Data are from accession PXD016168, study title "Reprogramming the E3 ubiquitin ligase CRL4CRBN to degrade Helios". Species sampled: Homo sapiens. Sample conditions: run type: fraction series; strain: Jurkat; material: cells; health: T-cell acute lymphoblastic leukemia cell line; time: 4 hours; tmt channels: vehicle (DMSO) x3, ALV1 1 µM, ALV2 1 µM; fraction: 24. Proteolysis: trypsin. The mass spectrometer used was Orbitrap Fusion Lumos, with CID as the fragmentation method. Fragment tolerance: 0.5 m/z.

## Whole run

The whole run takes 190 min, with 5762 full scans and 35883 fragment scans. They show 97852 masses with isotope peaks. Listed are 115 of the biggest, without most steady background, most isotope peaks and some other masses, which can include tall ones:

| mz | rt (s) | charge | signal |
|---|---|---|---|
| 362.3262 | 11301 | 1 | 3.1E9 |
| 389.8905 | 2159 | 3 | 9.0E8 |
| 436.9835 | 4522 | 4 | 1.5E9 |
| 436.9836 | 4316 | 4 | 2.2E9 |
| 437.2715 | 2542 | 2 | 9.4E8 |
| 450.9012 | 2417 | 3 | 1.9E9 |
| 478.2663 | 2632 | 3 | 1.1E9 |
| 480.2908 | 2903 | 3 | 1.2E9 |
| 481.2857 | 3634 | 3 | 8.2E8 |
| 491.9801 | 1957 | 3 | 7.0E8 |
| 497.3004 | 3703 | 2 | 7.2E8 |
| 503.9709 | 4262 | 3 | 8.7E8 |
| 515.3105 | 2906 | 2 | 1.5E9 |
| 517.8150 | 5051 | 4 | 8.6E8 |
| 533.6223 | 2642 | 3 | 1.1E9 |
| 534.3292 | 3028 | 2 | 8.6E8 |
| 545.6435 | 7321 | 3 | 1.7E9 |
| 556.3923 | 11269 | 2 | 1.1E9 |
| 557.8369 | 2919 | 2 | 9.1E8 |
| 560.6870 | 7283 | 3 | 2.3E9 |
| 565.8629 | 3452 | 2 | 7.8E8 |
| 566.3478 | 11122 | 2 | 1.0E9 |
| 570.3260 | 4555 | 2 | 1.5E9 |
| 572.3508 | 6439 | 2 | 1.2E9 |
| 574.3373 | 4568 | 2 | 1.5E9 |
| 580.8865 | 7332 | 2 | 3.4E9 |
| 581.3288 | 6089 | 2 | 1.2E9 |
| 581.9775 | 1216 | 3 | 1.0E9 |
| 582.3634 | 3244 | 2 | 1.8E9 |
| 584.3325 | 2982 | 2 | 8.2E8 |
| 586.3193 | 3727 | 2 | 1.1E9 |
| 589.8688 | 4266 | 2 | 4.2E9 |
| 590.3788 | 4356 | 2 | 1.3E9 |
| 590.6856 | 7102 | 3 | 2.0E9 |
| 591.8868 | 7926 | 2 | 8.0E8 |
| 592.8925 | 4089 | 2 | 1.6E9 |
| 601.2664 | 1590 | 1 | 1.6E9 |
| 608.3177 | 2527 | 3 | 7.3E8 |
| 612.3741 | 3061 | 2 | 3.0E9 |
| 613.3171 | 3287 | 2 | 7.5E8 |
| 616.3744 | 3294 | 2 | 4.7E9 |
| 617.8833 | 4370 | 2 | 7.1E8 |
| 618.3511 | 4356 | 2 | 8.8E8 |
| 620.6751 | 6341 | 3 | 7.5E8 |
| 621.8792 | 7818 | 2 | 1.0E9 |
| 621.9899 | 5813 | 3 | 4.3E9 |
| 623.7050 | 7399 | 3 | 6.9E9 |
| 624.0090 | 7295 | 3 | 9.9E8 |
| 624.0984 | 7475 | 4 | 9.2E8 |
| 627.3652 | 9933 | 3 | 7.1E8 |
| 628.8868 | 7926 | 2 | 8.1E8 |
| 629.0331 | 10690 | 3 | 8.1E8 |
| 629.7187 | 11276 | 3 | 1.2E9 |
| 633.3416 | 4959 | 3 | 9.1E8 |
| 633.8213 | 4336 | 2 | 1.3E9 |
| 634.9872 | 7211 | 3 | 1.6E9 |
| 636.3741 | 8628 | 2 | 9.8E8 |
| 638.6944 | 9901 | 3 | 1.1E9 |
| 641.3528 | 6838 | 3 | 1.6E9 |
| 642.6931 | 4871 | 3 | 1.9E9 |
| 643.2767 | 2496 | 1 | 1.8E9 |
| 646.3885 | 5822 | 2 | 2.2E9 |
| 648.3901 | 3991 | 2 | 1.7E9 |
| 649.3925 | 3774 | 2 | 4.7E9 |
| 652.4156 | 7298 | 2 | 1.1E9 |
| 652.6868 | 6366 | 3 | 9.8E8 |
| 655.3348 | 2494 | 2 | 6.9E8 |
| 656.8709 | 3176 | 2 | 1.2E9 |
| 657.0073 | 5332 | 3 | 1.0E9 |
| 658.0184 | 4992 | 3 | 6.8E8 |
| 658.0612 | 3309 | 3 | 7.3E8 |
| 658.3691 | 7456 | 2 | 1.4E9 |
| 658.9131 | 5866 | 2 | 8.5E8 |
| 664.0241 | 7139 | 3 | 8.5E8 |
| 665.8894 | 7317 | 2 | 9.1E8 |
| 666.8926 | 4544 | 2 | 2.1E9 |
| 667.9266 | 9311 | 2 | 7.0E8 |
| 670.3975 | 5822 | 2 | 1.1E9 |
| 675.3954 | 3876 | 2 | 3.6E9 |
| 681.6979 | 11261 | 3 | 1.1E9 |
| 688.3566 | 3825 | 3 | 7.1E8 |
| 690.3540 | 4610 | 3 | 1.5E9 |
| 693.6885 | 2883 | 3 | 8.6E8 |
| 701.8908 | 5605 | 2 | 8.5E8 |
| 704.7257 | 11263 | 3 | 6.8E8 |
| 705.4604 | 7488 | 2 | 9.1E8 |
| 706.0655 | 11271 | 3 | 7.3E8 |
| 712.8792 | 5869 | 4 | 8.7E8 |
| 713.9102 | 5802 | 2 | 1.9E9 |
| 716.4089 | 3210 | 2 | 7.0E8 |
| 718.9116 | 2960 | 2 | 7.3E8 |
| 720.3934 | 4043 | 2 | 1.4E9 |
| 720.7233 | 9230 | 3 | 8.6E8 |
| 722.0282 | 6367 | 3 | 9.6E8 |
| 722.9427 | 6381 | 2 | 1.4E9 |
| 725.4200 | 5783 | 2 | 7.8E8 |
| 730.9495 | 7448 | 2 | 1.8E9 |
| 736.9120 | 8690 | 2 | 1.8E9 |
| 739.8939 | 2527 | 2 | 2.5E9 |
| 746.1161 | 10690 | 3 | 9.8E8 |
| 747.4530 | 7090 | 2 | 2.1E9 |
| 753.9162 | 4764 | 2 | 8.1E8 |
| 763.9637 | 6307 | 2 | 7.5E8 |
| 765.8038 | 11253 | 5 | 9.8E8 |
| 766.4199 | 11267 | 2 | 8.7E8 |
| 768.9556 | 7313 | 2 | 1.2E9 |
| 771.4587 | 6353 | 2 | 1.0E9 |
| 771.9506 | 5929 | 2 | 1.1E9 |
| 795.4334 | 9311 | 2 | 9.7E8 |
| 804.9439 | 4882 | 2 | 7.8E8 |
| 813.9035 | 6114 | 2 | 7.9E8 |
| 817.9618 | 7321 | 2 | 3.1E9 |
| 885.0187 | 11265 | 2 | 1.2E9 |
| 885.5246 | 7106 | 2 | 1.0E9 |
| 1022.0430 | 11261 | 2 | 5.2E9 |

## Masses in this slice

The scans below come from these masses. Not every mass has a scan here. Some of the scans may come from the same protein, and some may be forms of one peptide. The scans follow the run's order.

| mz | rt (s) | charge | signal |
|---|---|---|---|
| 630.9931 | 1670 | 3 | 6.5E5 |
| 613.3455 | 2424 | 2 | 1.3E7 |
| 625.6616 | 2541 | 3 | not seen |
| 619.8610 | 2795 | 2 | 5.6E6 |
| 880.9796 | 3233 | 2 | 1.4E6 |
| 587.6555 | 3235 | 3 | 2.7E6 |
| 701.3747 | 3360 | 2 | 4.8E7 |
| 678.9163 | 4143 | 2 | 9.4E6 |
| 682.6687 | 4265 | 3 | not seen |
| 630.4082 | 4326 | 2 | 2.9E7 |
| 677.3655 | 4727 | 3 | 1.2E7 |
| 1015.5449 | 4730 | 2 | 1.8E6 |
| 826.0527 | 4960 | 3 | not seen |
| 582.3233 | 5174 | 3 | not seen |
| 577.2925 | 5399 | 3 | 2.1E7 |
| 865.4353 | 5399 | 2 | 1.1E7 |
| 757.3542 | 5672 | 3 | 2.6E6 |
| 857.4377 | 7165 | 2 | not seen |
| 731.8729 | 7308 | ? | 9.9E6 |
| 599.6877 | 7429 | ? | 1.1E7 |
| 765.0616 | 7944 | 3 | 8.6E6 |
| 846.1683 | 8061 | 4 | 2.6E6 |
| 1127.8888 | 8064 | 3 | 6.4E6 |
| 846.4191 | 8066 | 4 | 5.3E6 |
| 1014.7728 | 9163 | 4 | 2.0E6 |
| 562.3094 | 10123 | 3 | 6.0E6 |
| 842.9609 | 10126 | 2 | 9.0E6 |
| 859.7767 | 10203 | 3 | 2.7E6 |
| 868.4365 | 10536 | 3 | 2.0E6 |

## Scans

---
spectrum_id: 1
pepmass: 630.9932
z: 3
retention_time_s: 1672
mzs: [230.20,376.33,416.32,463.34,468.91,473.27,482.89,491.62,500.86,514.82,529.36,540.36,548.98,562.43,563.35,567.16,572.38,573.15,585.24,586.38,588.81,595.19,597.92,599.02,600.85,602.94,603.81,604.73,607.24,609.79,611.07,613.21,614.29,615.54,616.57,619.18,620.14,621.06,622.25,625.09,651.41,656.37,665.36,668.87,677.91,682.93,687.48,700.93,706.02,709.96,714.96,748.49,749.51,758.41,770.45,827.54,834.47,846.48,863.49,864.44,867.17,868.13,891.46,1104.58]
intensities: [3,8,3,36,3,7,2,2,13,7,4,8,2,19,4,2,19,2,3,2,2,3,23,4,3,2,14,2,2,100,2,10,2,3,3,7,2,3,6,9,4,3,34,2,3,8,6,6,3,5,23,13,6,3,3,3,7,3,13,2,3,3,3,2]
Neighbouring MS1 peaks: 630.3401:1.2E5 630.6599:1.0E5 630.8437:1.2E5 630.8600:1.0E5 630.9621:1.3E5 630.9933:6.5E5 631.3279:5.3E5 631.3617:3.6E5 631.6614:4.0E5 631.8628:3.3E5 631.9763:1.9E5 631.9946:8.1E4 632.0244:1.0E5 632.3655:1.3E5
Assignment: [TMT6plex]-QDTLM[Oxidation]GHDDAVSK[TMT6plex]
Reliability: 0.99
From: Protein FAN (NSMAF, Q92636)
Explained peaks: 376.33 -> y1, 463.34 -> y2, 473.27 -> b2, 500.86 -> y7++, 514.82 -> b7++, 529.36 -> y8++, 562.43 -> y3, 572.38 -> b8++, 602.94 -> y9++, 615.54 -> y4-H2O, 625.09 -> precursor-H2O+++, 665.36 -> b10++, 687.48 -> b4, 709.96 -> y11++, 714.96 -> b11++, 748.49 -> y5, 749.51 -> y5 13C, 834.47 -> b5, 846.48 -> y6-NH3, 863.49 -> y6, 864.44 -> y6 13C, 891.46 -> b6

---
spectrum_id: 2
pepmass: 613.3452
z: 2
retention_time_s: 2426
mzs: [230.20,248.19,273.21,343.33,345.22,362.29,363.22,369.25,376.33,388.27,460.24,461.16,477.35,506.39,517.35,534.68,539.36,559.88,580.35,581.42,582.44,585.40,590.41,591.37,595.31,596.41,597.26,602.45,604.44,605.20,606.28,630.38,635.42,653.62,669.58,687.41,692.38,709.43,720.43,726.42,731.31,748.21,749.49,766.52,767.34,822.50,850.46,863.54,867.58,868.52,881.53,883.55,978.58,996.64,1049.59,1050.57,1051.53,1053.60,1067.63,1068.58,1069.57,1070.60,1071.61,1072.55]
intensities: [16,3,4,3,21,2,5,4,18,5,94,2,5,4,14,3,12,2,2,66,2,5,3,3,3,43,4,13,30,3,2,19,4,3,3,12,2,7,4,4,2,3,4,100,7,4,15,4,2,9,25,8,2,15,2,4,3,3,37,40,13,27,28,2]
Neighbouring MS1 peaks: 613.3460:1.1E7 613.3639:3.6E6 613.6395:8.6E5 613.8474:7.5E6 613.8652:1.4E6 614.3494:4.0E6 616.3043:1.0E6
Assignment: [TMT6plex]-DDGIGYK[TMT6plex]
Reliability: 0.99
From: Transcriptional regulator Kaiso (ZBTB33, Q86T24)
Explained peaks: 345.22 -> b1, 376.33 -> y1, 460.24 -> b2, 461.16 -> b2 13C, 517.35 -> b3, 539.36 -> y2, 596.41 -> y3, 597.26 -> y3 13C, 604.44 -> precursor-H2O++, 630.38 -> b4, 687.41 -> b5, 692.38 -> y4-NH3, 709.43 -> y4, 749.49 -> y5-NH3, 766.52 -> y5, 767.34 -> y5 13C, 822.50 -> a6, 850.46 -> b6, 863.54 -> y6-H2O, 881.53 -> y6

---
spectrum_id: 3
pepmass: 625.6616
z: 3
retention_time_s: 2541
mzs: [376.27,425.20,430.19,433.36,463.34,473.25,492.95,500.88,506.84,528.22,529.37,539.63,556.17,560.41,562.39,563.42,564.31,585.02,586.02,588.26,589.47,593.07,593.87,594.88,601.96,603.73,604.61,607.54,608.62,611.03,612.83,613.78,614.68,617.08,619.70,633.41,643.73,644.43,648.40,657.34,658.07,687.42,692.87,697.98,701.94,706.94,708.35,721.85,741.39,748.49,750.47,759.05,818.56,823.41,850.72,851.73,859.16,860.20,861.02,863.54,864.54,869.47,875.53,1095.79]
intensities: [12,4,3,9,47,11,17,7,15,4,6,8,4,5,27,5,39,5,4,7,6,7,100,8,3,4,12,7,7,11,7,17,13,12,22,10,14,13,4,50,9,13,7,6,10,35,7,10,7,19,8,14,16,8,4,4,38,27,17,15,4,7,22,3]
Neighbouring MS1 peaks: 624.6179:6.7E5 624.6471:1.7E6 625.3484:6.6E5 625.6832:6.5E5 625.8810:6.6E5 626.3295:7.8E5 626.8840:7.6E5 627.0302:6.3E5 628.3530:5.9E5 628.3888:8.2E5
Compared with scan 1, the neutral mass is about 15.99 Da lighter. Shared peaks include that scan's b2, b4, y1, y2, y3, y5, y6 and y8++. Moved by the same mass, divided by the ion's charge: scan 1's b5 to 818.56, b6 to 875.53, b8++ to 564.31, b10++ to 657.34, b11++ to 706.94.
Assignment: [TMT6plex]-QDTLMGHDDAVSK[TMT6plex]
Reliability: 0.99
From: Protein FAN (NSMAF, Q92636)
Explained peaks: 376.27 -> y1, 463.34 -> y2, 473.25 -> b2, 506.84 -> b7++ or y12+++, 529.37 -> y8++, 562.39 -> y3, 563.42 -> y3 13C, 564.31 -> b8++, 612.83 -> b9-H2O++, 619.70 -> precursor-H2O+++, 633.41 -> y4, 657.34 -> b10++, 687.42 -> b4, 701.94 -> y11++, 706.94 -> b11++, 741.39 -> b12-H2O++, 748.49 -> y5, 750.47 -> b12++ or y12-H2O++, 818.56 -> b5, 863.54 -> y6, 864.54 -> y6 13C, 875.53 -> b6

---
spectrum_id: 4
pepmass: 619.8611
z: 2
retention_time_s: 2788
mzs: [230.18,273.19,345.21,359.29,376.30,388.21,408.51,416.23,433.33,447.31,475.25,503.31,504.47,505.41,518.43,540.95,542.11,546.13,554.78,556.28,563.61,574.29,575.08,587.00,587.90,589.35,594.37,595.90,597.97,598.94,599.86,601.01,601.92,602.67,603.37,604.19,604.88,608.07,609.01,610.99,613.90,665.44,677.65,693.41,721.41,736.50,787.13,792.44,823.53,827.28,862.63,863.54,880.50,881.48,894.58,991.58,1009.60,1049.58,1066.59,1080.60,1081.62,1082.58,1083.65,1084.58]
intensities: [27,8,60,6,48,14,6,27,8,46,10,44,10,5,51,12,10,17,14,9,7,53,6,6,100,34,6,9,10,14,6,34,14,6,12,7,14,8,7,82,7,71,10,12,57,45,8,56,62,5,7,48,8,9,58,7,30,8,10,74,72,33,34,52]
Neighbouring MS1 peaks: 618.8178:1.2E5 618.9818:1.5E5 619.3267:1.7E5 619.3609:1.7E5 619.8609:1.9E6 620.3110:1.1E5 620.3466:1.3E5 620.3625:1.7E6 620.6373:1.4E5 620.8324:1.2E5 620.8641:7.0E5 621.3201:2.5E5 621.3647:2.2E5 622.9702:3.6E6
Assignment: [TMT6plex]-DASAFAAK[TMT6plex]
Reliability: 0.99
From: Peroxisomal membrane protein 2 (PXMP2, Q9NR77)
Explained peaks: 345.21 -> b1, 359.29 -> y1-NH3, 376.30 -> y1, 388.21 -> a2, 416.23 -> b2, 447.31 -> y2, 475.25 -> a3, 503.31 -> b3, 504.47 -> b3 13C, 518.43 -> y3, 556.28 -> b4-H2O, 574.29 -> b4, 610.99 -> precursor-H2O++, 665.44 -> y4, 693.41 -> a5, 721.41 -> b5, 736.50 -> y5, 792.44 -> b6, 823.53 -> y6, 863.54 -> b7, 894.58 -> y7

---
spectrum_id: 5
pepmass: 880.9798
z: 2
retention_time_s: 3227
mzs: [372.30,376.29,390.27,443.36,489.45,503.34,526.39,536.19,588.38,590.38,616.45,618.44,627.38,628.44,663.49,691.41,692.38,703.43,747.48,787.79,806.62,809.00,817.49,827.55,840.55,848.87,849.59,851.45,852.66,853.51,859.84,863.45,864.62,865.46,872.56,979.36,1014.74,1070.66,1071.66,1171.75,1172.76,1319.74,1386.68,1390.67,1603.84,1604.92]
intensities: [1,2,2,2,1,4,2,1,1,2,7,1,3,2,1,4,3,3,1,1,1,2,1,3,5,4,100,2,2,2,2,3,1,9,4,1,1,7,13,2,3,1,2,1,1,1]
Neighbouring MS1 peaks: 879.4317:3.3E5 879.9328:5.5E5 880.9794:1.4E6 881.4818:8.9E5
Assignment: [TMT6plex]-AAAM[Oxidation]TPPEEELK[TMT6plex]
Reliability: 0.90
From: Rab3 GTPase-activating protein catalytic subunit (RAB3GAP1, Q15042)
Explained peaks: 443.36 -> b3, 489.45 -> y2, 691.41 -> b5, 1070.66 -> y7

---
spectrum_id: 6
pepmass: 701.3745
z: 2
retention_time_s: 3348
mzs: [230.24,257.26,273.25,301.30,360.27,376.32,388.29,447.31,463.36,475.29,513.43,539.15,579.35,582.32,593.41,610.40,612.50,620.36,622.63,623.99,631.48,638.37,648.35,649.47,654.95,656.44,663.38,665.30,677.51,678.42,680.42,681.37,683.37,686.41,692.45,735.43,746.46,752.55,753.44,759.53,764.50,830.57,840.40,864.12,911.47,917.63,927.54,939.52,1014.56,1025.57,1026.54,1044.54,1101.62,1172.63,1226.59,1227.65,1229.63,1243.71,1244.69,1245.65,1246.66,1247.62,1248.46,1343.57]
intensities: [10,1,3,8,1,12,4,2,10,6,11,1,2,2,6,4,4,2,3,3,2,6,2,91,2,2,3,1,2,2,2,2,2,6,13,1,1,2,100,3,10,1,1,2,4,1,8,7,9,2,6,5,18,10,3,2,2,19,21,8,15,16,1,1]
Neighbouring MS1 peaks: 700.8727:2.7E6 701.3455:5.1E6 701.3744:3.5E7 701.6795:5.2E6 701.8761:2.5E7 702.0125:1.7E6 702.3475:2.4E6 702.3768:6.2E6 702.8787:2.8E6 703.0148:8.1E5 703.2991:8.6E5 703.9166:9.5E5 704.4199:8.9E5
Assignment: [TMT6plex]-ASSYDWSK[TMT6plex]
Reliability: 0.99
From: mRNA export factor RAE1 (RAE1, P78406)
Explained peaks: 273.25 -> a1, 301.30 -> b1, 360.27 -> a2, 376.32 -> y1, 388.29 -> b2, 447.31 -> a3, 463.36 -> y2, 475.29 -> b3, 610.40 -> a4, 620.36 -> b4-H2O, 638.37 -> b4, 649.47 -> y3, 692.45 -> precursor-H2O++, 735.43 -> b5-H2O, 753.44 -> b5, 764.50 -> y4, 911.47 -> a6, 927.54 -> y5, 939.52 -> b6, 1014.56 -> y6, 1026.54 -> b7, 1101.62 -> y7

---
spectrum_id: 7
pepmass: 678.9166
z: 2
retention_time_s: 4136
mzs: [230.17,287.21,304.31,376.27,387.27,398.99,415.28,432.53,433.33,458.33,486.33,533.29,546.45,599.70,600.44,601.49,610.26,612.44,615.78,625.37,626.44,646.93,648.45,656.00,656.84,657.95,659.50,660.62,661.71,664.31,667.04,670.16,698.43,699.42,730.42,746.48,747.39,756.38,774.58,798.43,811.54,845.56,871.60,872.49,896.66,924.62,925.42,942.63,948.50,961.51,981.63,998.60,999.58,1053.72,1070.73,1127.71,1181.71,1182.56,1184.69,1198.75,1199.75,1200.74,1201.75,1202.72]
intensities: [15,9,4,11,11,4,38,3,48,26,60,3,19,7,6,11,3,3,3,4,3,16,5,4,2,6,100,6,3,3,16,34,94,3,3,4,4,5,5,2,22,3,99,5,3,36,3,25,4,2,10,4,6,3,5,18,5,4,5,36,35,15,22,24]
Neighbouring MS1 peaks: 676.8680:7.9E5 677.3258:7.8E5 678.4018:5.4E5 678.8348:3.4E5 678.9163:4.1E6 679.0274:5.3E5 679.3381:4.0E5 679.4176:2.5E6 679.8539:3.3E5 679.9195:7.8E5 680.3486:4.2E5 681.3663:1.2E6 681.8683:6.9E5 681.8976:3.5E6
Assignment: [TMT6plex]-GQAPDLIGK[TMT6plex]
Reliability: 0.99
From: Probable E3 ubiquitin-protein ligase HERC1 (HERC1, Q15751)
Explained peaks: 287.21 -> b1, 376.27 -> y1, 387.27 -> a2, 415.28 -> b2, 433.33 -> y2, 458.33 -> a3, 486.33 -> b3, 546.45 -> y3, 659.50 -> y4, 660.62 -> y4 13C, 670.16 -> precursor-H2O++, 698.43 -> b5, 699.42 -> b5 13C, 774.58 -> y5, 811.54 -> b6, 871.60 -> y6, 872.49 -> y6 13C, 896.66 -> a7, 924.62 -> b7, 925.42 -> b7 13C, 942.63 -> y7, 981.63 -> b8, 1053.72 -> y8-NH3, 1070.73 -> y8

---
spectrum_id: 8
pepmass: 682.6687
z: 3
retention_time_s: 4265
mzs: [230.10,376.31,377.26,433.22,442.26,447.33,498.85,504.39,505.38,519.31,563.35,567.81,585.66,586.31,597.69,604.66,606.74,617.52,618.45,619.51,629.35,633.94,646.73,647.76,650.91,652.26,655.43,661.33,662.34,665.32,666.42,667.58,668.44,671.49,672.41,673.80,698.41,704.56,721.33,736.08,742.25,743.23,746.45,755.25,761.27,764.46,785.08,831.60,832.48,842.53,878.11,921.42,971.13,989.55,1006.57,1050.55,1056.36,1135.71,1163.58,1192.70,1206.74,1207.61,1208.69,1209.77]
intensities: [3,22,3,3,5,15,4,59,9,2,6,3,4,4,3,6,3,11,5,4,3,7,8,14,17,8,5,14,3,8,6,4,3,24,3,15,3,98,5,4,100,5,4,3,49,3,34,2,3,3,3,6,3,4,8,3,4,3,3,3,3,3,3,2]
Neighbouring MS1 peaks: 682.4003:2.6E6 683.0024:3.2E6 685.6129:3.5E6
Assignment: [TMT6plex]-GPM[Oxidation]HSQLESLSDSWAR
Reliability: 0.99
From: Probable E3 ubiquitin-protein ligase HERC1 (HERC1, Q15751)
Explained peaks: 519.31 -> y4, 563.35 -> b8++, 721.33 -> y6, 764.46 -> b12++, 921.42 -> y8, 1050.55 -> y9, 1163.58 -> y10

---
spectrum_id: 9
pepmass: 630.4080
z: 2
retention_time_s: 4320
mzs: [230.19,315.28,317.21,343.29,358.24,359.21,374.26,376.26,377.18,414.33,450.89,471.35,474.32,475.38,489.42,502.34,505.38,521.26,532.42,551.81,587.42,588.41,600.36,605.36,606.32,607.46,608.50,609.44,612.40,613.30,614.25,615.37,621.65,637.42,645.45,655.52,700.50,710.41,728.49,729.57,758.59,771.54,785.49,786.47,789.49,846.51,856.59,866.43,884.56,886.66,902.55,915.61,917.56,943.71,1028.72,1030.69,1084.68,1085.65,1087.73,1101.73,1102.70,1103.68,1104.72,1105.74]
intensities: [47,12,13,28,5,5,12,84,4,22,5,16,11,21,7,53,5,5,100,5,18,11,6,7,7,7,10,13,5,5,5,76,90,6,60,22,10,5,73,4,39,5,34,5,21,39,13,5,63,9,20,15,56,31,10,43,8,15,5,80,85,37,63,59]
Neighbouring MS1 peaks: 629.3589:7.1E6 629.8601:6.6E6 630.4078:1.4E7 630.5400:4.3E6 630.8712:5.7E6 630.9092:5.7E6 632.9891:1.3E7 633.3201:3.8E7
Assignment: [TMT6plex]-SGQLLGVK[TMT6plex]
Reliability: 0.99
From: Transcriptional regulator Kaiso (ZBTB33, Q86T24)
Explained peaks: 317.21 -> b1, 358.24 -> y1-H2O, 374.26 -> b2, 376.26 -> y1, 377.18 -> y1 13C, 474.32 -> a3, 475.38 -> y2, 502.34 -> b3, 532.42 -> y3, 587.42 -> a4, 615.37 -> b4, 621.65 -> precursor-H2O++, 645.45 -> y4, 700.50 -> a5, 710.41 -> b5-H2O, 728.49 -> b5, 729.57 -> b5 13C, 758.59 -> y5, 785.49 -> b6, 786.47 -> b6 13C, 856.59 -> a7, 866.43 -> b7-H2O, 884.56 -> b7, 886.66 -> y6, 943.71 -> y7

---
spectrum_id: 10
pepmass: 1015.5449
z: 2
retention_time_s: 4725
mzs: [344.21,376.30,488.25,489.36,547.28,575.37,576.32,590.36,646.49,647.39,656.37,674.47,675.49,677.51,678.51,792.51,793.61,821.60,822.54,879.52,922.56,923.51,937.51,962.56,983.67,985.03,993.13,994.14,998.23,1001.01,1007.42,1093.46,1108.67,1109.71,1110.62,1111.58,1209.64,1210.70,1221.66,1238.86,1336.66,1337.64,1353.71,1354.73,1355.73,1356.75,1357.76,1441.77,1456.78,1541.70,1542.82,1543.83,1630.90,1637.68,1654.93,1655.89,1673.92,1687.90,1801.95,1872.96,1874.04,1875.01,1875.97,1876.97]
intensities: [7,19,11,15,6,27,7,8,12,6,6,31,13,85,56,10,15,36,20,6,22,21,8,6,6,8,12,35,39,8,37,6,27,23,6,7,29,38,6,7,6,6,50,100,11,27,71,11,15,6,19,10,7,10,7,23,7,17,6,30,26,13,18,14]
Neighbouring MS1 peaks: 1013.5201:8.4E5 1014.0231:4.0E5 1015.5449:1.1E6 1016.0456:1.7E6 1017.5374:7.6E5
Assignment: [TMT6plex]-NGSSVFTTSQDSTLK[TMT6plex]
Reliability: 0.99
From: Protein FAN (NSMAF, Q92636)
Explained peaks: 344.21 -> b1, 376.30 -> y1, 488.25 -> b3, 489.36 -> y2, 547.28 -> a4, 575.37 -> b4, 576.32 -> b4 13C, 590.36 -> y3, 646.49 -> a5, 656.37 -> b5-H2O, 674.47 -> b5, 675.49 -> b5 13C, 677.51 -> y4, 792.51 -> y5, 793.61 -> a6, 821.60 -> b6, 822.54 -> b6 13C, 922.56 -> b7, 1093.46 -> b9-NH3, 1108.67 -> y8, 1109.71 -> y8 13C, 1110.62 -> b9, 1209.64 -> y9, 1210.70 -> a10, 1221.66 -> b10-NH3, 1238.86 -> b10, 1336.66 -> b11-NH3, 1337.64 -> b11-NH3 13C, 1353.71 -> b11, 1356.75 -> y10, 1541.70 -> b13, 1542.82 -> y12, 1543.83 -> y12 13C, 1654.93 -> b14

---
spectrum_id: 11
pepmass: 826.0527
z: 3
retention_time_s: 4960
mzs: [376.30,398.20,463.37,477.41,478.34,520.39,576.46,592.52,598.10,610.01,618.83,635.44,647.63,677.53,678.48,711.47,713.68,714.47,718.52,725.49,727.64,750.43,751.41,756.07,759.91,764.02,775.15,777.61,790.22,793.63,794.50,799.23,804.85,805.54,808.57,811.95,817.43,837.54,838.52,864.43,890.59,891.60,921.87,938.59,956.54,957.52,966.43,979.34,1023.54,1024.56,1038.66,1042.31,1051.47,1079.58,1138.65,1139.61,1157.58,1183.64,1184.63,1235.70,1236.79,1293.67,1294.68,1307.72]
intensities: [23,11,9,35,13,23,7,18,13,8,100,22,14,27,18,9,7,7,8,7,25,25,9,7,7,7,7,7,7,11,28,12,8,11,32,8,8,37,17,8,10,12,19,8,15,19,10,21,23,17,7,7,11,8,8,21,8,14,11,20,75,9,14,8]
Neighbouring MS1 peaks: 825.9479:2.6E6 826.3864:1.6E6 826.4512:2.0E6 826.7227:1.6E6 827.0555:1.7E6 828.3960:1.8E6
Assignment: AQQM[Oxidation]HTGPVLDVC[Carbamidomethyl]WSDDGSK[TMT6plex]
Reliability: 0.98
From: mRNA export factor RAE1 (RAE1, P78406)
Explained peaks: 376.30 -> y1, 463.37 -> y2, 520.39 -> y3, 592.52 -> y8++, 598.10 -> b11++, 635.44 -> y4, 647.63 -> b12++, 718.52 -> b13-H2O++, 727.64 -> b13++, 750.43 -> y5, 751.41 -> y5 13C, 756.07 -> y11++, 759.91 -> y18+++, 805.54 -> y12++, 837.54 -> y6, 838.52 -> y6 13C, 966.43 -> b9, 1023.54 -> y7, 1024.56 -> y7 13C, 1079.58 -> b10, 1183.64 -> y8, 1184.63 -> y8 13C, 1293.67 -> b12

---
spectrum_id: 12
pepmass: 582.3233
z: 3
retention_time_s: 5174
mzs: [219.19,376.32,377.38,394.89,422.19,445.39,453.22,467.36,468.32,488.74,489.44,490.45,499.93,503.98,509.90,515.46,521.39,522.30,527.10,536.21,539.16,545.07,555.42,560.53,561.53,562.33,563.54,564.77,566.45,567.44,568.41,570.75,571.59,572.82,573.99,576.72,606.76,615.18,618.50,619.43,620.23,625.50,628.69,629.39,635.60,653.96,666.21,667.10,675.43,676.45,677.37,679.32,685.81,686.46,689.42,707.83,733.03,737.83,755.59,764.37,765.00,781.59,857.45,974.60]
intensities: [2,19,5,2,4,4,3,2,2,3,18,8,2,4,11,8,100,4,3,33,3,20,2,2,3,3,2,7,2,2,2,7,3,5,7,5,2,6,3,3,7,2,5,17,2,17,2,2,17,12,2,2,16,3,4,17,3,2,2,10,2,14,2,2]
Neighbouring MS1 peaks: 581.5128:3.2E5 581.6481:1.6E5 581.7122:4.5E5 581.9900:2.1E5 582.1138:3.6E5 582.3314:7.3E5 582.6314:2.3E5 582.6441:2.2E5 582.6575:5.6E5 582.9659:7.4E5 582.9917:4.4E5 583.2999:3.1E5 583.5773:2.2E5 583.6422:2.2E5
Assignment: [TMT6plex]-AAAMTPPEEELK[TMT6plex]
Reliability: 0.90
From: Rab3 GTPase-activating protein catalytic subunit (RAB3GAP1, Q15042)
Explained peaks: 376.32 -> y1, 377.38 -> y1 13C, 489.44 -> y2, 490.45 -> y2 13C, 536.21 -> y7++, 618.50 -> y3, 675.43 -> b5, 685.81 -> b11++

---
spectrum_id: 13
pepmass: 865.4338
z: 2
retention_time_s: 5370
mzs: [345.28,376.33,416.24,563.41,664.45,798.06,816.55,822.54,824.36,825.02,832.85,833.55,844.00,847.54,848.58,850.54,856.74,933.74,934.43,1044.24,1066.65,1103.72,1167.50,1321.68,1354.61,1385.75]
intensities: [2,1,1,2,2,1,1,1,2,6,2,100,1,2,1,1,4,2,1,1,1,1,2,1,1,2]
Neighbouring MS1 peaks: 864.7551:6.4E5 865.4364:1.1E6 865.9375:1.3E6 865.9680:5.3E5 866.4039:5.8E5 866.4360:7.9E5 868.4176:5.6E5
Assignment: [TMT6plex]-DAFTWNM[Oxidation]NEK[TMT6plex]
Reliability: 0.90
From: SWI/SNF-related matrix-associated actin-dependent regulator of chromatin subfamily B member 1 (SMARCB1, Q12824)
Explained peaks: 345.28 -> b1, 376.33 -> y1, 563.41 -> b3, 664.45 -> b4, 833.55 -> b5-NH3, 850.54 -> b5, 856.74 -> precursor-H2O++, 1167.50 -> y7

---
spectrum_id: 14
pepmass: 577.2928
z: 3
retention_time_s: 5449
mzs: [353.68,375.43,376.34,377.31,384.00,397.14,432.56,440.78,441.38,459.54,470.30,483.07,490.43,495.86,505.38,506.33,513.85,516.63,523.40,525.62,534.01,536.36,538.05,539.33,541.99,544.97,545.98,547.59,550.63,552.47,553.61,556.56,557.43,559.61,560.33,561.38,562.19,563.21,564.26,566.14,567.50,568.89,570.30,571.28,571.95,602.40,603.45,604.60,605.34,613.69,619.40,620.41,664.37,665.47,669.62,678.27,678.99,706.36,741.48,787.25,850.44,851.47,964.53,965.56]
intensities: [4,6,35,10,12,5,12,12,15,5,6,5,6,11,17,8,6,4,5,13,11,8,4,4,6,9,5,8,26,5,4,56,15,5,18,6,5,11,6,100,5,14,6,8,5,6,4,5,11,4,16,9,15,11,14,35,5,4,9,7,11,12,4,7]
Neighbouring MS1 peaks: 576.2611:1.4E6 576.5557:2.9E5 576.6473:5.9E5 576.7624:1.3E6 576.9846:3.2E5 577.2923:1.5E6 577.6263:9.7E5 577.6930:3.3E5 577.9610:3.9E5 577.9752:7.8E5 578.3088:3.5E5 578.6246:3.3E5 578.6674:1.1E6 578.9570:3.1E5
Same neutral mass as scan 13, at another charge. The peaks in common include scan 13's b3, b4, b5 and y1.
Assignment: [TMT6plex]-DAFTWNM[Oxidation]NEK[TMT6plex]
Reliability: 0.99
From: SWI/SNF-related matrix-associated actin-dependent regulator of chromatin subfamily B member 1 (SMARCB1, Q12824)
Explained peaks: 376.34 -> y1, 377.31 -> y1 13C, 440.78 -> y5++, 505.38 -> y2, 506.33 -> y2 13C, 534.01 -> y6++, 556.56 -> b7++, 563.21 -> b3, 571.28 -> precursor-H2O+++, 602.40 -> y3-NH3, 619.40 -> y3, 664.37 -> b4, 678.27 -> b9++, 850.44 -> b5, 964.53 -> b6

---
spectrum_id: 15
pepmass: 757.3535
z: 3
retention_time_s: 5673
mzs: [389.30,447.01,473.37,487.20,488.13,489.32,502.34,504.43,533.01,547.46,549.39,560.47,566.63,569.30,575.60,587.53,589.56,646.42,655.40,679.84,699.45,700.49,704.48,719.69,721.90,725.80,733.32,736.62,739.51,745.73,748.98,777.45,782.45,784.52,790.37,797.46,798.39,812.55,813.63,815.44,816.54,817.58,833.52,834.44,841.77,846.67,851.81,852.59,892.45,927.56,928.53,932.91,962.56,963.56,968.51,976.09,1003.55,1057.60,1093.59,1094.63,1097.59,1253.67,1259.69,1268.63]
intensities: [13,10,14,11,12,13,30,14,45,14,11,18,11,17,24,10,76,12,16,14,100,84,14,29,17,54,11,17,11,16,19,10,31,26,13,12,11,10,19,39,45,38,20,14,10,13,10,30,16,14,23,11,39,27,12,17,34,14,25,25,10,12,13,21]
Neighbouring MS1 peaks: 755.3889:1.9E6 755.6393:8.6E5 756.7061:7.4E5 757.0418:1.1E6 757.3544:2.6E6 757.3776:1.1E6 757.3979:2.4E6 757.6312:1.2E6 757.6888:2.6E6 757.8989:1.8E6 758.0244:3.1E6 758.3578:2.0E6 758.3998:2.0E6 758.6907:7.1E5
Assignment: [TMT6plex]-HAMYC[Carbamidomethyl]N[Deamidated]GLMEEDTVLTR
Reliability: 0.85
From: BRCA1-A complex subunit RAP80 (UIMC1, Q96RL1)
Explained peaks: 389.30 -> y3, 447.01 -> b5++, 504.43 -> b6++, 533.01 -> b7++, 547.46 -> y9++, 569.30 -> b3, 589.56 -> y5 or b8++, 704.48 -> y6, 719.69 -> b10++, 833.52 -> y7, 841.77 -> b12++, 851.81 -> y14++, 892.45 -> b5, 962.56 -> y8, 963.56 -> y8 13C, 1093.59 -> y9

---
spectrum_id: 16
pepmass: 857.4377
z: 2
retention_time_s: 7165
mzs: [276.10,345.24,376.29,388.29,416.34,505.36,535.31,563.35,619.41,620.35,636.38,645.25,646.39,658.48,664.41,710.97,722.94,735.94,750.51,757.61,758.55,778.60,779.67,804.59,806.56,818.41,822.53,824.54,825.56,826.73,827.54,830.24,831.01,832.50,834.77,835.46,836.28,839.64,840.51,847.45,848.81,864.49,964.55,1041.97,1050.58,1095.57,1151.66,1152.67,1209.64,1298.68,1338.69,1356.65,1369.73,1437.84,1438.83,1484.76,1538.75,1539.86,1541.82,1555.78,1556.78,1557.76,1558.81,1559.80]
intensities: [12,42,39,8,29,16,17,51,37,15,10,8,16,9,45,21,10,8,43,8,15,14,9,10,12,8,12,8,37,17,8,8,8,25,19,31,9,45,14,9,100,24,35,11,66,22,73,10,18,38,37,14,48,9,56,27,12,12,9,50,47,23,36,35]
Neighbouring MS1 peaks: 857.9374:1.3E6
Against scan 13, this peptide measures about 15.99 Da lighter. The peaks in common include that scan's b1, b3, b4 and y1. Moved by the same mass: that scan's y7 to 1151.66.
Assignment: [TMT6plex]-DAFTWNMNEK[TMT6plex]
Reliability: 0.99
From: SWI/SNF-related matrix-associated actin-dependent regulator of chromatin subfamily B member 1 (SMARCB1, Q12824)
Explained peaks: 345.24 -> b1, 376.29 -> y1, 388.29 -> a2, 416.34 -> b2, 505.36 -> y2, 535.31 -> a3, 563.35 -> b3, 619.41 -> y3, 620.35 -> y3 13C, 636.38 -> a4, 646.39 -> b4-H2O, 664.41 -> b4, 750.51 -> y4, 822.53 -> a5, 832.50 -> b5-H2O, 847.45 -> y5-NH3, 848.81 -> precursor-H2O++, 864.49 -> y5, 964.55 -> b6, 1050.58 -> y6, 1095.57 -> b7, 1151.66 -> y7, 1152.67 -> y7 13C, 1209.64 -> b8, 1298.68 -> y8, 1338.69 -> b9, 1369.73 -> y9

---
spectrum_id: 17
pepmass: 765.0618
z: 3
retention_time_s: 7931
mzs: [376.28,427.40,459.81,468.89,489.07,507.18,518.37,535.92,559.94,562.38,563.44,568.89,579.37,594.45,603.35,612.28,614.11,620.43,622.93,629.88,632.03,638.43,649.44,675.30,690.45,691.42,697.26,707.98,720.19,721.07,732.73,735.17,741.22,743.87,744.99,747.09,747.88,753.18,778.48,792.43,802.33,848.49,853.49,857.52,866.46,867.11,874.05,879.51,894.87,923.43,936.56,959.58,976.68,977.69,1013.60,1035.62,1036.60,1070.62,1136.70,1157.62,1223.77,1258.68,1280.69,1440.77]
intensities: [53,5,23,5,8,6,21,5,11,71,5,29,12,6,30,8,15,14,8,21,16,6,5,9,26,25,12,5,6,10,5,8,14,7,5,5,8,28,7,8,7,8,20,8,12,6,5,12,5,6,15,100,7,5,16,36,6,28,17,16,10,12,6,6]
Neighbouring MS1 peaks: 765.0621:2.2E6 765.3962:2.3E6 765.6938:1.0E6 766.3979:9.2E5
Assignment: [TMT6plex]-GYGLASTGVTSGC[Carbamidomethyl]YQWK[TMT6plex]
Reliability: 0.99
From: Probable E3 ubiquitin-protein ligase HERC1 (HERC1, Q15751)
Explained peaks: 376.28 -> y1, 427.40 -> y4++, 459.81 -> b8-H2O++, 468.89 -> b8++, 518.37 -> b9++, 535.92 -> y6++, 559.94 -> b10-H2O++, 562.38 -> y2, 563.44 -> y2 13C, 568.89 -> b10++, 579.37 -> y7++, 603.35 -> b11-H2O++ or b4-NH3, 612.28 -> b11++, 620.43 -> b4, 629.88 -> y8++, 632.03 -> b12-H2O++, 690.45 -> y3, 707.98 -> y10++, 721.07 -> b13++, 778.48 -> b6, 853.49 -> y4, 857.52 -> b15-H2O++, 866.46 -> b15++, 879.51 -> b7, 936.56 -> b8, 959.58 -> b16++, 1013.60 -> y5, 1035.62 -> b9, 1036.60 -> b9 13C, 1070.62 -> y6, 1136.70 -> b10, 1157.62 -> y7, 1223.77 -> b11, 1258.68 -> y8, 1280.69 -> b12, 1440.77 -> b13

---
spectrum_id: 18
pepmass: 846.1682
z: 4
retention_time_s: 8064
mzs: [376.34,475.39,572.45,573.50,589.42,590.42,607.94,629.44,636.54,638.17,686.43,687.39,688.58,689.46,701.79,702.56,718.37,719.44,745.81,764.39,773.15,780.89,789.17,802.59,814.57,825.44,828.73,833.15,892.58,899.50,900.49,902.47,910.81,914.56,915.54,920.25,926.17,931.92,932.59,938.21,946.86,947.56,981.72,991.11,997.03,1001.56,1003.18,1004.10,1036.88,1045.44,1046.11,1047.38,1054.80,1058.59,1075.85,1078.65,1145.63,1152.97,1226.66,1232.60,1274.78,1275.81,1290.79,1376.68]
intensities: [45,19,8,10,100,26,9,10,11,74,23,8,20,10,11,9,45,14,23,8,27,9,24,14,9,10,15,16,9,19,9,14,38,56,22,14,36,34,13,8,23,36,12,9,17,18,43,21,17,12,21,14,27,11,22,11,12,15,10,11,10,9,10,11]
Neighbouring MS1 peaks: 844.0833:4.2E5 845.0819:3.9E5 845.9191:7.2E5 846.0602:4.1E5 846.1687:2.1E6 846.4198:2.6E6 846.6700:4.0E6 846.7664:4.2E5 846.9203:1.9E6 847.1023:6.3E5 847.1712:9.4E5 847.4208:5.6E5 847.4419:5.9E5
Assignment: [TMT6plex]-TEEEPVSGSSGSWDQSSQPVFENVNVK[TMT6plex]
Reliability: 0.99
From: BRCA1-A complex subunit RAP80 (UIMC1, Q96RL1)
Explained peaks: 376.34 -> y1, 475.39 -> y2, 572.45 -> y3-NH3, 589.42 -> y3, 590.42 -> y3 13C, 638.17 -> y9++, 688.58 -> y4, 689.46 -> y4 13C, 718.37 -> b4, 719.44 -> b4 13C, 773.15 -> b13-H2O++, 789.17 -> y12++, 802.59 -> y5, 910.81 -> y14++, 914.56 -> b6, 915.54 -> b6 13C, 938.21 -> b16-H2O++, 981.72 -> b17-H2O++, 1001.56 -> b7, 1047.38 -> y16++, 1054.80 -> b18++, 1058.59 -> b8, 1075.85 -> y17++, 1078.65 -> y7, 1145.63 -> b9, 1232.60 -> b10, 1274.78 -> y9, 1275.81 -> y9 13C, 1290.79 -> b22++, 1376.68 -> b12

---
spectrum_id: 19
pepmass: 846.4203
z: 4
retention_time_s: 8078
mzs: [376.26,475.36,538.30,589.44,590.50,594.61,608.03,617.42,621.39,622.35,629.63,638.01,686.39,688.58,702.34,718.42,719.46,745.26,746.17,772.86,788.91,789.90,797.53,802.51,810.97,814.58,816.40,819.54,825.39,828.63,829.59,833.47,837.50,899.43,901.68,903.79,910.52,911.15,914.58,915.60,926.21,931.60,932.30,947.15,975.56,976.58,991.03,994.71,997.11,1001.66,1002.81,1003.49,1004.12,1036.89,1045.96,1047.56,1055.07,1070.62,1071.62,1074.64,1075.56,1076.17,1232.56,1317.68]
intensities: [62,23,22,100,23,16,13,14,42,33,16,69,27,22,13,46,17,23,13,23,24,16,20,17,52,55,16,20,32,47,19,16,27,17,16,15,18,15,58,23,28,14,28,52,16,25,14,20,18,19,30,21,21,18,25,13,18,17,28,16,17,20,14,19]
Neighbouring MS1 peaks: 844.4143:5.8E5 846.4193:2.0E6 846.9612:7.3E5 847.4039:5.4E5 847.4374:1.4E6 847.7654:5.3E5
Assignment: [TMT6plex]-TEEEPVSGSSGSWDQSSQPVFENVNVK[TMT6plex] selected as M+1
Reliability: 0.98
From: BRCA1-A complex subunit RAP80 (UIMC1, Q96RL1)
Explained peaks: 376.26 -> y1, 475.36 -> y2, 589.44 -> y3, 590.50 -> y3 13C, 638.01 -> y9++, 688.58 -> y4, 718.42 -> b4, 719.46 -> b4 13C, 772.86 -> b13-H2O++, 802.51 -> y5, 903.79 -> b15++, 910.52 -> y14++, 914.58 -> b6, 915.60 -> b6 13C, 931.60 -> y6, 947.15 -> b16++, 1001.66 -> b7, 1003.49 -> y15++, 1075.56 -> y17++, 1232.56 -> b10

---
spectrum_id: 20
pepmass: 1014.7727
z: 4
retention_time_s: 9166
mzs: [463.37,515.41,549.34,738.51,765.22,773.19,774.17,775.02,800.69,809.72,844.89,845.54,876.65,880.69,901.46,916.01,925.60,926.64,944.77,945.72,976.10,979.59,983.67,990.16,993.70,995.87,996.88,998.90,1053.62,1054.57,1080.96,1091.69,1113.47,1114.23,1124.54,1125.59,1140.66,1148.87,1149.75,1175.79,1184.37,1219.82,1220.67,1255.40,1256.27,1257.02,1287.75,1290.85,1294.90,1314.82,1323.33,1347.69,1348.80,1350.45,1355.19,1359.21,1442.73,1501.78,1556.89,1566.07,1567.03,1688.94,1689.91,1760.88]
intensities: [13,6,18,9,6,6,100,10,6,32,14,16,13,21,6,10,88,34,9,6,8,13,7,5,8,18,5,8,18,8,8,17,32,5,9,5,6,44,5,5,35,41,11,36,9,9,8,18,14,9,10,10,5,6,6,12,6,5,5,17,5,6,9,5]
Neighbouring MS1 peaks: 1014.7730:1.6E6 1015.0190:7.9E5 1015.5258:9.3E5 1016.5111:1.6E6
Assignment: no confident match

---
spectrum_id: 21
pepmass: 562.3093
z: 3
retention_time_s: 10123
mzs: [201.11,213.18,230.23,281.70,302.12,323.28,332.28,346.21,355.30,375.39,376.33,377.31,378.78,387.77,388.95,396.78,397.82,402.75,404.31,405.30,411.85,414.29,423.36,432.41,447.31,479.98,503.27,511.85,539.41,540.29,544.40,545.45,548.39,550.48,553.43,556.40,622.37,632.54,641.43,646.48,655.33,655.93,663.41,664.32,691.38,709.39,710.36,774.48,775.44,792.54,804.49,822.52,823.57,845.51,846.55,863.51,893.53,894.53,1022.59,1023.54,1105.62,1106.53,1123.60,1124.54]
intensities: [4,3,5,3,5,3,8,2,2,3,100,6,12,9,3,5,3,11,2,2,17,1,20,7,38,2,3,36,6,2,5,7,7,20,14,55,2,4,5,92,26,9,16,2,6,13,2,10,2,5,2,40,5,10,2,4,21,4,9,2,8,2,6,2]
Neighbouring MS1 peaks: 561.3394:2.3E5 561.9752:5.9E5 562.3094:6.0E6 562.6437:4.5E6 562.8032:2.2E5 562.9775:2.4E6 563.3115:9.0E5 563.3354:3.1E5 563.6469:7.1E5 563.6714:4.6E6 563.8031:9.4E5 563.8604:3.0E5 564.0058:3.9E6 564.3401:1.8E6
Assignment: [TMT6plex]-MFNSIAETWK[TMT6plex]
Reliability: 0.99
From: Protein FAN (NSMAF, Q92636)
Explained peaks: 281.70 -> y2++, 332.28 -> y3++, 376.33 -> y1, 377.31 -> y1 13C, 396.78 -> y4++, 402.75 -> b5-H2O++, 411.85 -> b5++, 423.36 -> y5-H2O++, 432.41 -> y5++, 447.31 -> b6++, 511.85 -> b7++, 544.40 -> y2-H2O, 545.45 -> y2-NH3, 553.43 -> b8-H2O++, 556.40 -> precursor-H2O+++, 622.37 -> b3, 646.48 -> b9-H2O++, 655.33 -> b9++, 663.41 -> y3, 664.32 -> y3 13C, 691.38 -> b4-H2O, 709.39 -> b4, 710.36 -> b4 13C, 774.48 -> y4-H2O, 775.44 -> y4-H2O 13C, 792.54 -> y4, 804.49 -> b5-H2O, 822.52 -> b5, 823.57 -> b5 13C, 845.51 -> y5-H2O, 846.55 -> y5-H2O 13C, 863.51 -> y5, 893.53 -> b6, 894.53 -> b6 13C, 1022.59 -> b7, 1023.54 -> b7 13C, 1105.62 -> b8-H2O, 1106.53 -> b8-H2O 13C, 1123.60 -> b8, 1124.54 -> b8 13C

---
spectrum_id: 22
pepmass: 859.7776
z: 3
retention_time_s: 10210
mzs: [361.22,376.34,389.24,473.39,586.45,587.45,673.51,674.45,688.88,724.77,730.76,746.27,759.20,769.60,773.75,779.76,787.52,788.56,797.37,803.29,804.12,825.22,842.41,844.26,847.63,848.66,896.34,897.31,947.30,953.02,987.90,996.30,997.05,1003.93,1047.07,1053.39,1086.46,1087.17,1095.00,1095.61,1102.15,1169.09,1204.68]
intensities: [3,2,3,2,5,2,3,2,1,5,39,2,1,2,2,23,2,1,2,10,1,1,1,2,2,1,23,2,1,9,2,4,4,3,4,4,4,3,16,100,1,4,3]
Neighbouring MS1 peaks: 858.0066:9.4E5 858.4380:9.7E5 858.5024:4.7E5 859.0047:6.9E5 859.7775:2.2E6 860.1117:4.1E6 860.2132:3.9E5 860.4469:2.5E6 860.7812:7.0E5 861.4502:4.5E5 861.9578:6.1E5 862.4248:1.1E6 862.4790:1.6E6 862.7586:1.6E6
Assignment: GIAFPTSISVNNC[Carbamidomethyl]VC[Carbamidomethyl]HFSPLK[TMT6plex]
Reliability: 0.99
From: Proliferation-associated protein 2G4 (PA2G4, Q9UQ80)
Explained peaks: 361.22 -> a4, 389.24 -> b4, 586.45 -> y3, 673.51 -> y4, 730.76 -> y17+++ or b14++, 779.76 -> y18+++, 787.52 -> b8, 803.29 -> y11++ or y19+++, 896.34 -> y13++, 996.30 -> y15++, 1095.00 -> y17++

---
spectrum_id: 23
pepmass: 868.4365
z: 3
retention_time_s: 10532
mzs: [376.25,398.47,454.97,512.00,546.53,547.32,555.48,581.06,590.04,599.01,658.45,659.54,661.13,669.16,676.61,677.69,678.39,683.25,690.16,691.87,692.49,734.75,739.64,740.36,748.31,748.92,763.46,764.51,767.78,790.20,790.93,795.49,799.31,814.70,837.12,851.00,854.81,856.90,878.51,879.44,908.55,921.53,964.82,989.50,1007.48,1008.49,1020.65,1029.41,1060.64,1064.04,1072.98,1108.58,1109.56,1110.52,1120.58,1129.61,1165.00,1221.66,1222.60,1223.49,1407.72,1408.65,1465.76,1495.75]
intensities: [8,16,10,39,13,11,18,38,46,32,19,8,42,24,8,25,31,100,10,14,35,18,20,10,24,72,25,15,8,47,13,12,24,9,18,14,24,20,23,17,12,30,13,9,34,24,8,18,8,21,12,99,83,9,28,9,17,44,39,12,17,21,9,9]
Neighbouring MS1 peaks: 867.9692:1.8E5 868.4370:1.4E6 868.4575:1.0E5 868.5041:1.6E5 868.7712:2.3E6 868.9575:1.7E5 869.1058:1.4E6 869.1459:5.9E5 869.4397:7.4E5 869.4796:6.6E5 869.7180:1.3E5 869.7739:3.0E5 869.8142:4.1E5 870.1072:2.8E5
Assignment: [TMT6plex]-WLEHLNSSWITEDSESIATR
Reliability: 0.99
From: Probable E3 ubiquitin-protein ligase HERC1 (HERC1, Q15751)
Explained peaks: 398.47 -> b4++, 454.97 -> b5++, 512.00 -> b6++, 547.32 -> y5, 599.01 -> b8++, 658.45 -> b3, 659.54 -> b3 13C, 676.61 -> y6, 691.87 -> b9++, 739.64 -> b10-H2O++ or y13-NH3++, 748.31 -> b10++ or y13++, 763.46 -> y7, 764.51 -> y7 13C, 790.20 -> b11-H2O++, 795.49 -> b4, 799.31 -> b11++, 878.51 -> y8, 879.44 -> y8 13C, 908.55 -> b5, 989.50 -> y9-H2O, 1007.48 -> y9, 1008.49 -> y9 13C, 1108.58 -> y10, 1221.66 -> y11, 1222.60 -> y11 13C, 1407.72 -> y12, 1495.75 -> b10

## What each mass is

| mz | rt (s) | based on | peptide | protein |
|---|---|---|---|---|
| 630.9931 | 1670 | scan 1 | [TMT6plex]-QDTLM[Oxidation]GHDDAVSK[TMT6plex] | NSMAF |
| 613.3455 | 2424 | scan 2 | [TMT6plex]-DDGIGYK[TMT6plex] | ZBTB33 |
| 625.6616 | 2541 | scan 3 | [TMT6plex]-QDTLMGHDDAVSK[TMT6plex] | NSMAF |
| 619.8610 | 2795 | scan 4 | [TMT6plex]-DASAFAAK[TMT6plex] | PXMP2 |
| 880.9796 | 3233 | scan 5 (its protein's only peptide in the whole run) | [TMT6plex]-AAAM[Oxidation]TPPEEELK[TMT6plex] | RAB3GAP1 (rests on one peptide) |
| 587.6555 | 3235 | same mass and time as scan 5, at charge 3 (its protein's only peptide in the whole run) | [TMT6plex]-AAAM[Oxidation]TPPEEELK[TMT6plex] | RAB3GAP1 (rests on one peptide) |
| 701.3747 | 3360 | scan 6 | [TMT6plex]-ASSYDWSK[TMT6plex] | RAE1 |
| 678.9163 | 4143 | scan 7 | [TMT6plex]-GQAPDLIGK[TMT6plex] | HERC1 |
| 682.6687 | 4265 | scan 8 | [TMT6plex]-GPM[Oxidation]HSQLESLSDSWAR | HERC1 |
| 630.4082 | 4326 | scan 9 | [TMT6plex]-SGQLLGVK[TMT6plex] | ZBTB33 |
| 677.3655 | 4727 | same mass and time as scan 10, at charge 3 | [TMT6plex]-NGSSVFTTSQDSTLK[TMT6plex] | NSMAF |
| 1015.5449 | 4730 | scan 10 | [TMT6plex]-NGSSVFTTSQDSTLK[TMT6plex] | NSMAF |
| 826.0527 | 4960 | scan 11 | AQQM[Oxidation]HTGPVLDVC[Carbamidomethyl]WSDDGSK[TMT6plex] | RAE1 |
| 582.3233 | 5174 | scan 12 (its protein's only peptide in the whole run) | [TMT6plex]-AAAMTPPEEELK[TMT6plex] | RAB3GAP1 (rests on one peptide) |
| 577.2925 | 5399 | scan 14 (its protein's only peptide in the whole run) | [TMT6plex]-DAFTWNM[Oxidation]NEK[TMT6plex] | SMARCB1 (rests on one peptide) |
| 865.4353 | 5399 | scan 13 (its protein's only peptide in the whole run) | [TMT6plex]-DAFTWNM[Oxidation]NEK[TMT6plex] | SMARCB1 (rests on one peptide) |
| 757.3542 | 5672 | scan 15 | [TMT6plex]-HAMYC[Carbamidomethyl]N[Deamidated]GLMEEDTVLTR | UIMC1 |
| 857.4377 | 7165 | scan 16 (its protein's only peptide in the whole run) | [TMT6plex]-DAFTWNMNEK[TMT6plex] | SMARCB1 (rests on one peptide) |
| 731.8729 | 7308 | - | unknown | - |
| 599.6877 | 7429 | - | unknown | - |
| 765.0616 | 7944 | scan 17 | [TMT6plex]-GYGLASTGVTSGC[Carbamidomethyl]YQWK[TMT6plex] | HERC1 |
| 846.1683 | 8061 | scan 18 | [TMT6plex]-TEEEPVSGSSGSWDQSSQPVFENVNVK[TMT6plex] | UIMC1 |
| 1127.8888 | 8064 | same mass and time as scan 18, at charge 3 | [TMT6plex]-TEEEPVSGSSGSWDQSSQPVFENVNVK[TMT6plex] | UIMC1 |
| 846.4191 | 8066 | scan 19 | [TMT6plex]-TEEEPVSGSSGSWDQSSQPVFENVNVK[TMT6plex] selected as M+1 | UIMC1 |
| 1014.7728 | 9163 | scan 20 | unknown | - |
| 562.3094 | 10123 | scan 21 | [TMT6plex]-MFNSIAETWK[TMT6plex] | NSMAF |
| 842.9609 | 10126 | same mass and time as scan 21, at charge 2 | [TMT6plex]-MFNSIAETWK[TMT6plex] | NSMAF |
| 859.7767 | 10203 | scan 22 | GIAFPTSISVNNC[Carbamidomethyl]VC[Carbamidomethyl]HFSPLK[TMT6plex] | PA2G4 |
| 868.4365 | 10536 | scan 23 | [TMT6plex]-WLEHLNSSWITEDSESIATR | HERC1 |

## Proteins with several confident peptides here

- Scans 1, 3, 10 and 21: 3 peptides of Protein FAN (NSMAF, Q92636). These scans cover residues 424-433, 641-655 and 707-719 of its 917 residues.
- Scans 2 and 9: 2 peptides of Transcriptional regulator Kaiso (ZBTB33, Q86T24). These scans cover residues 104-111 and 612-618 of its 672 residues.
- Scans 6 and 11: 2 peptides of mRNA export factor RAE1 (RAE1, P78406). These scans cover residues 81-100 and 333-340 of its 368 residues.
- Scans 7, 8, 17 and 23: 4 peptides of Probable E3 ubiquitin-protein ligase HERC1 (HERC1, Q15751). These scans cover residues 12-31, 1546-1561, 2059-2075 and 3060-3068 of its 4861 residues.
- Scans 15, 18 and 19: 2 peptides of BRCA1-A complex subunit RAP80 (UIMC1, Q96RL1). These scans cover residues 189-215 and 520-536 of its 719 residues.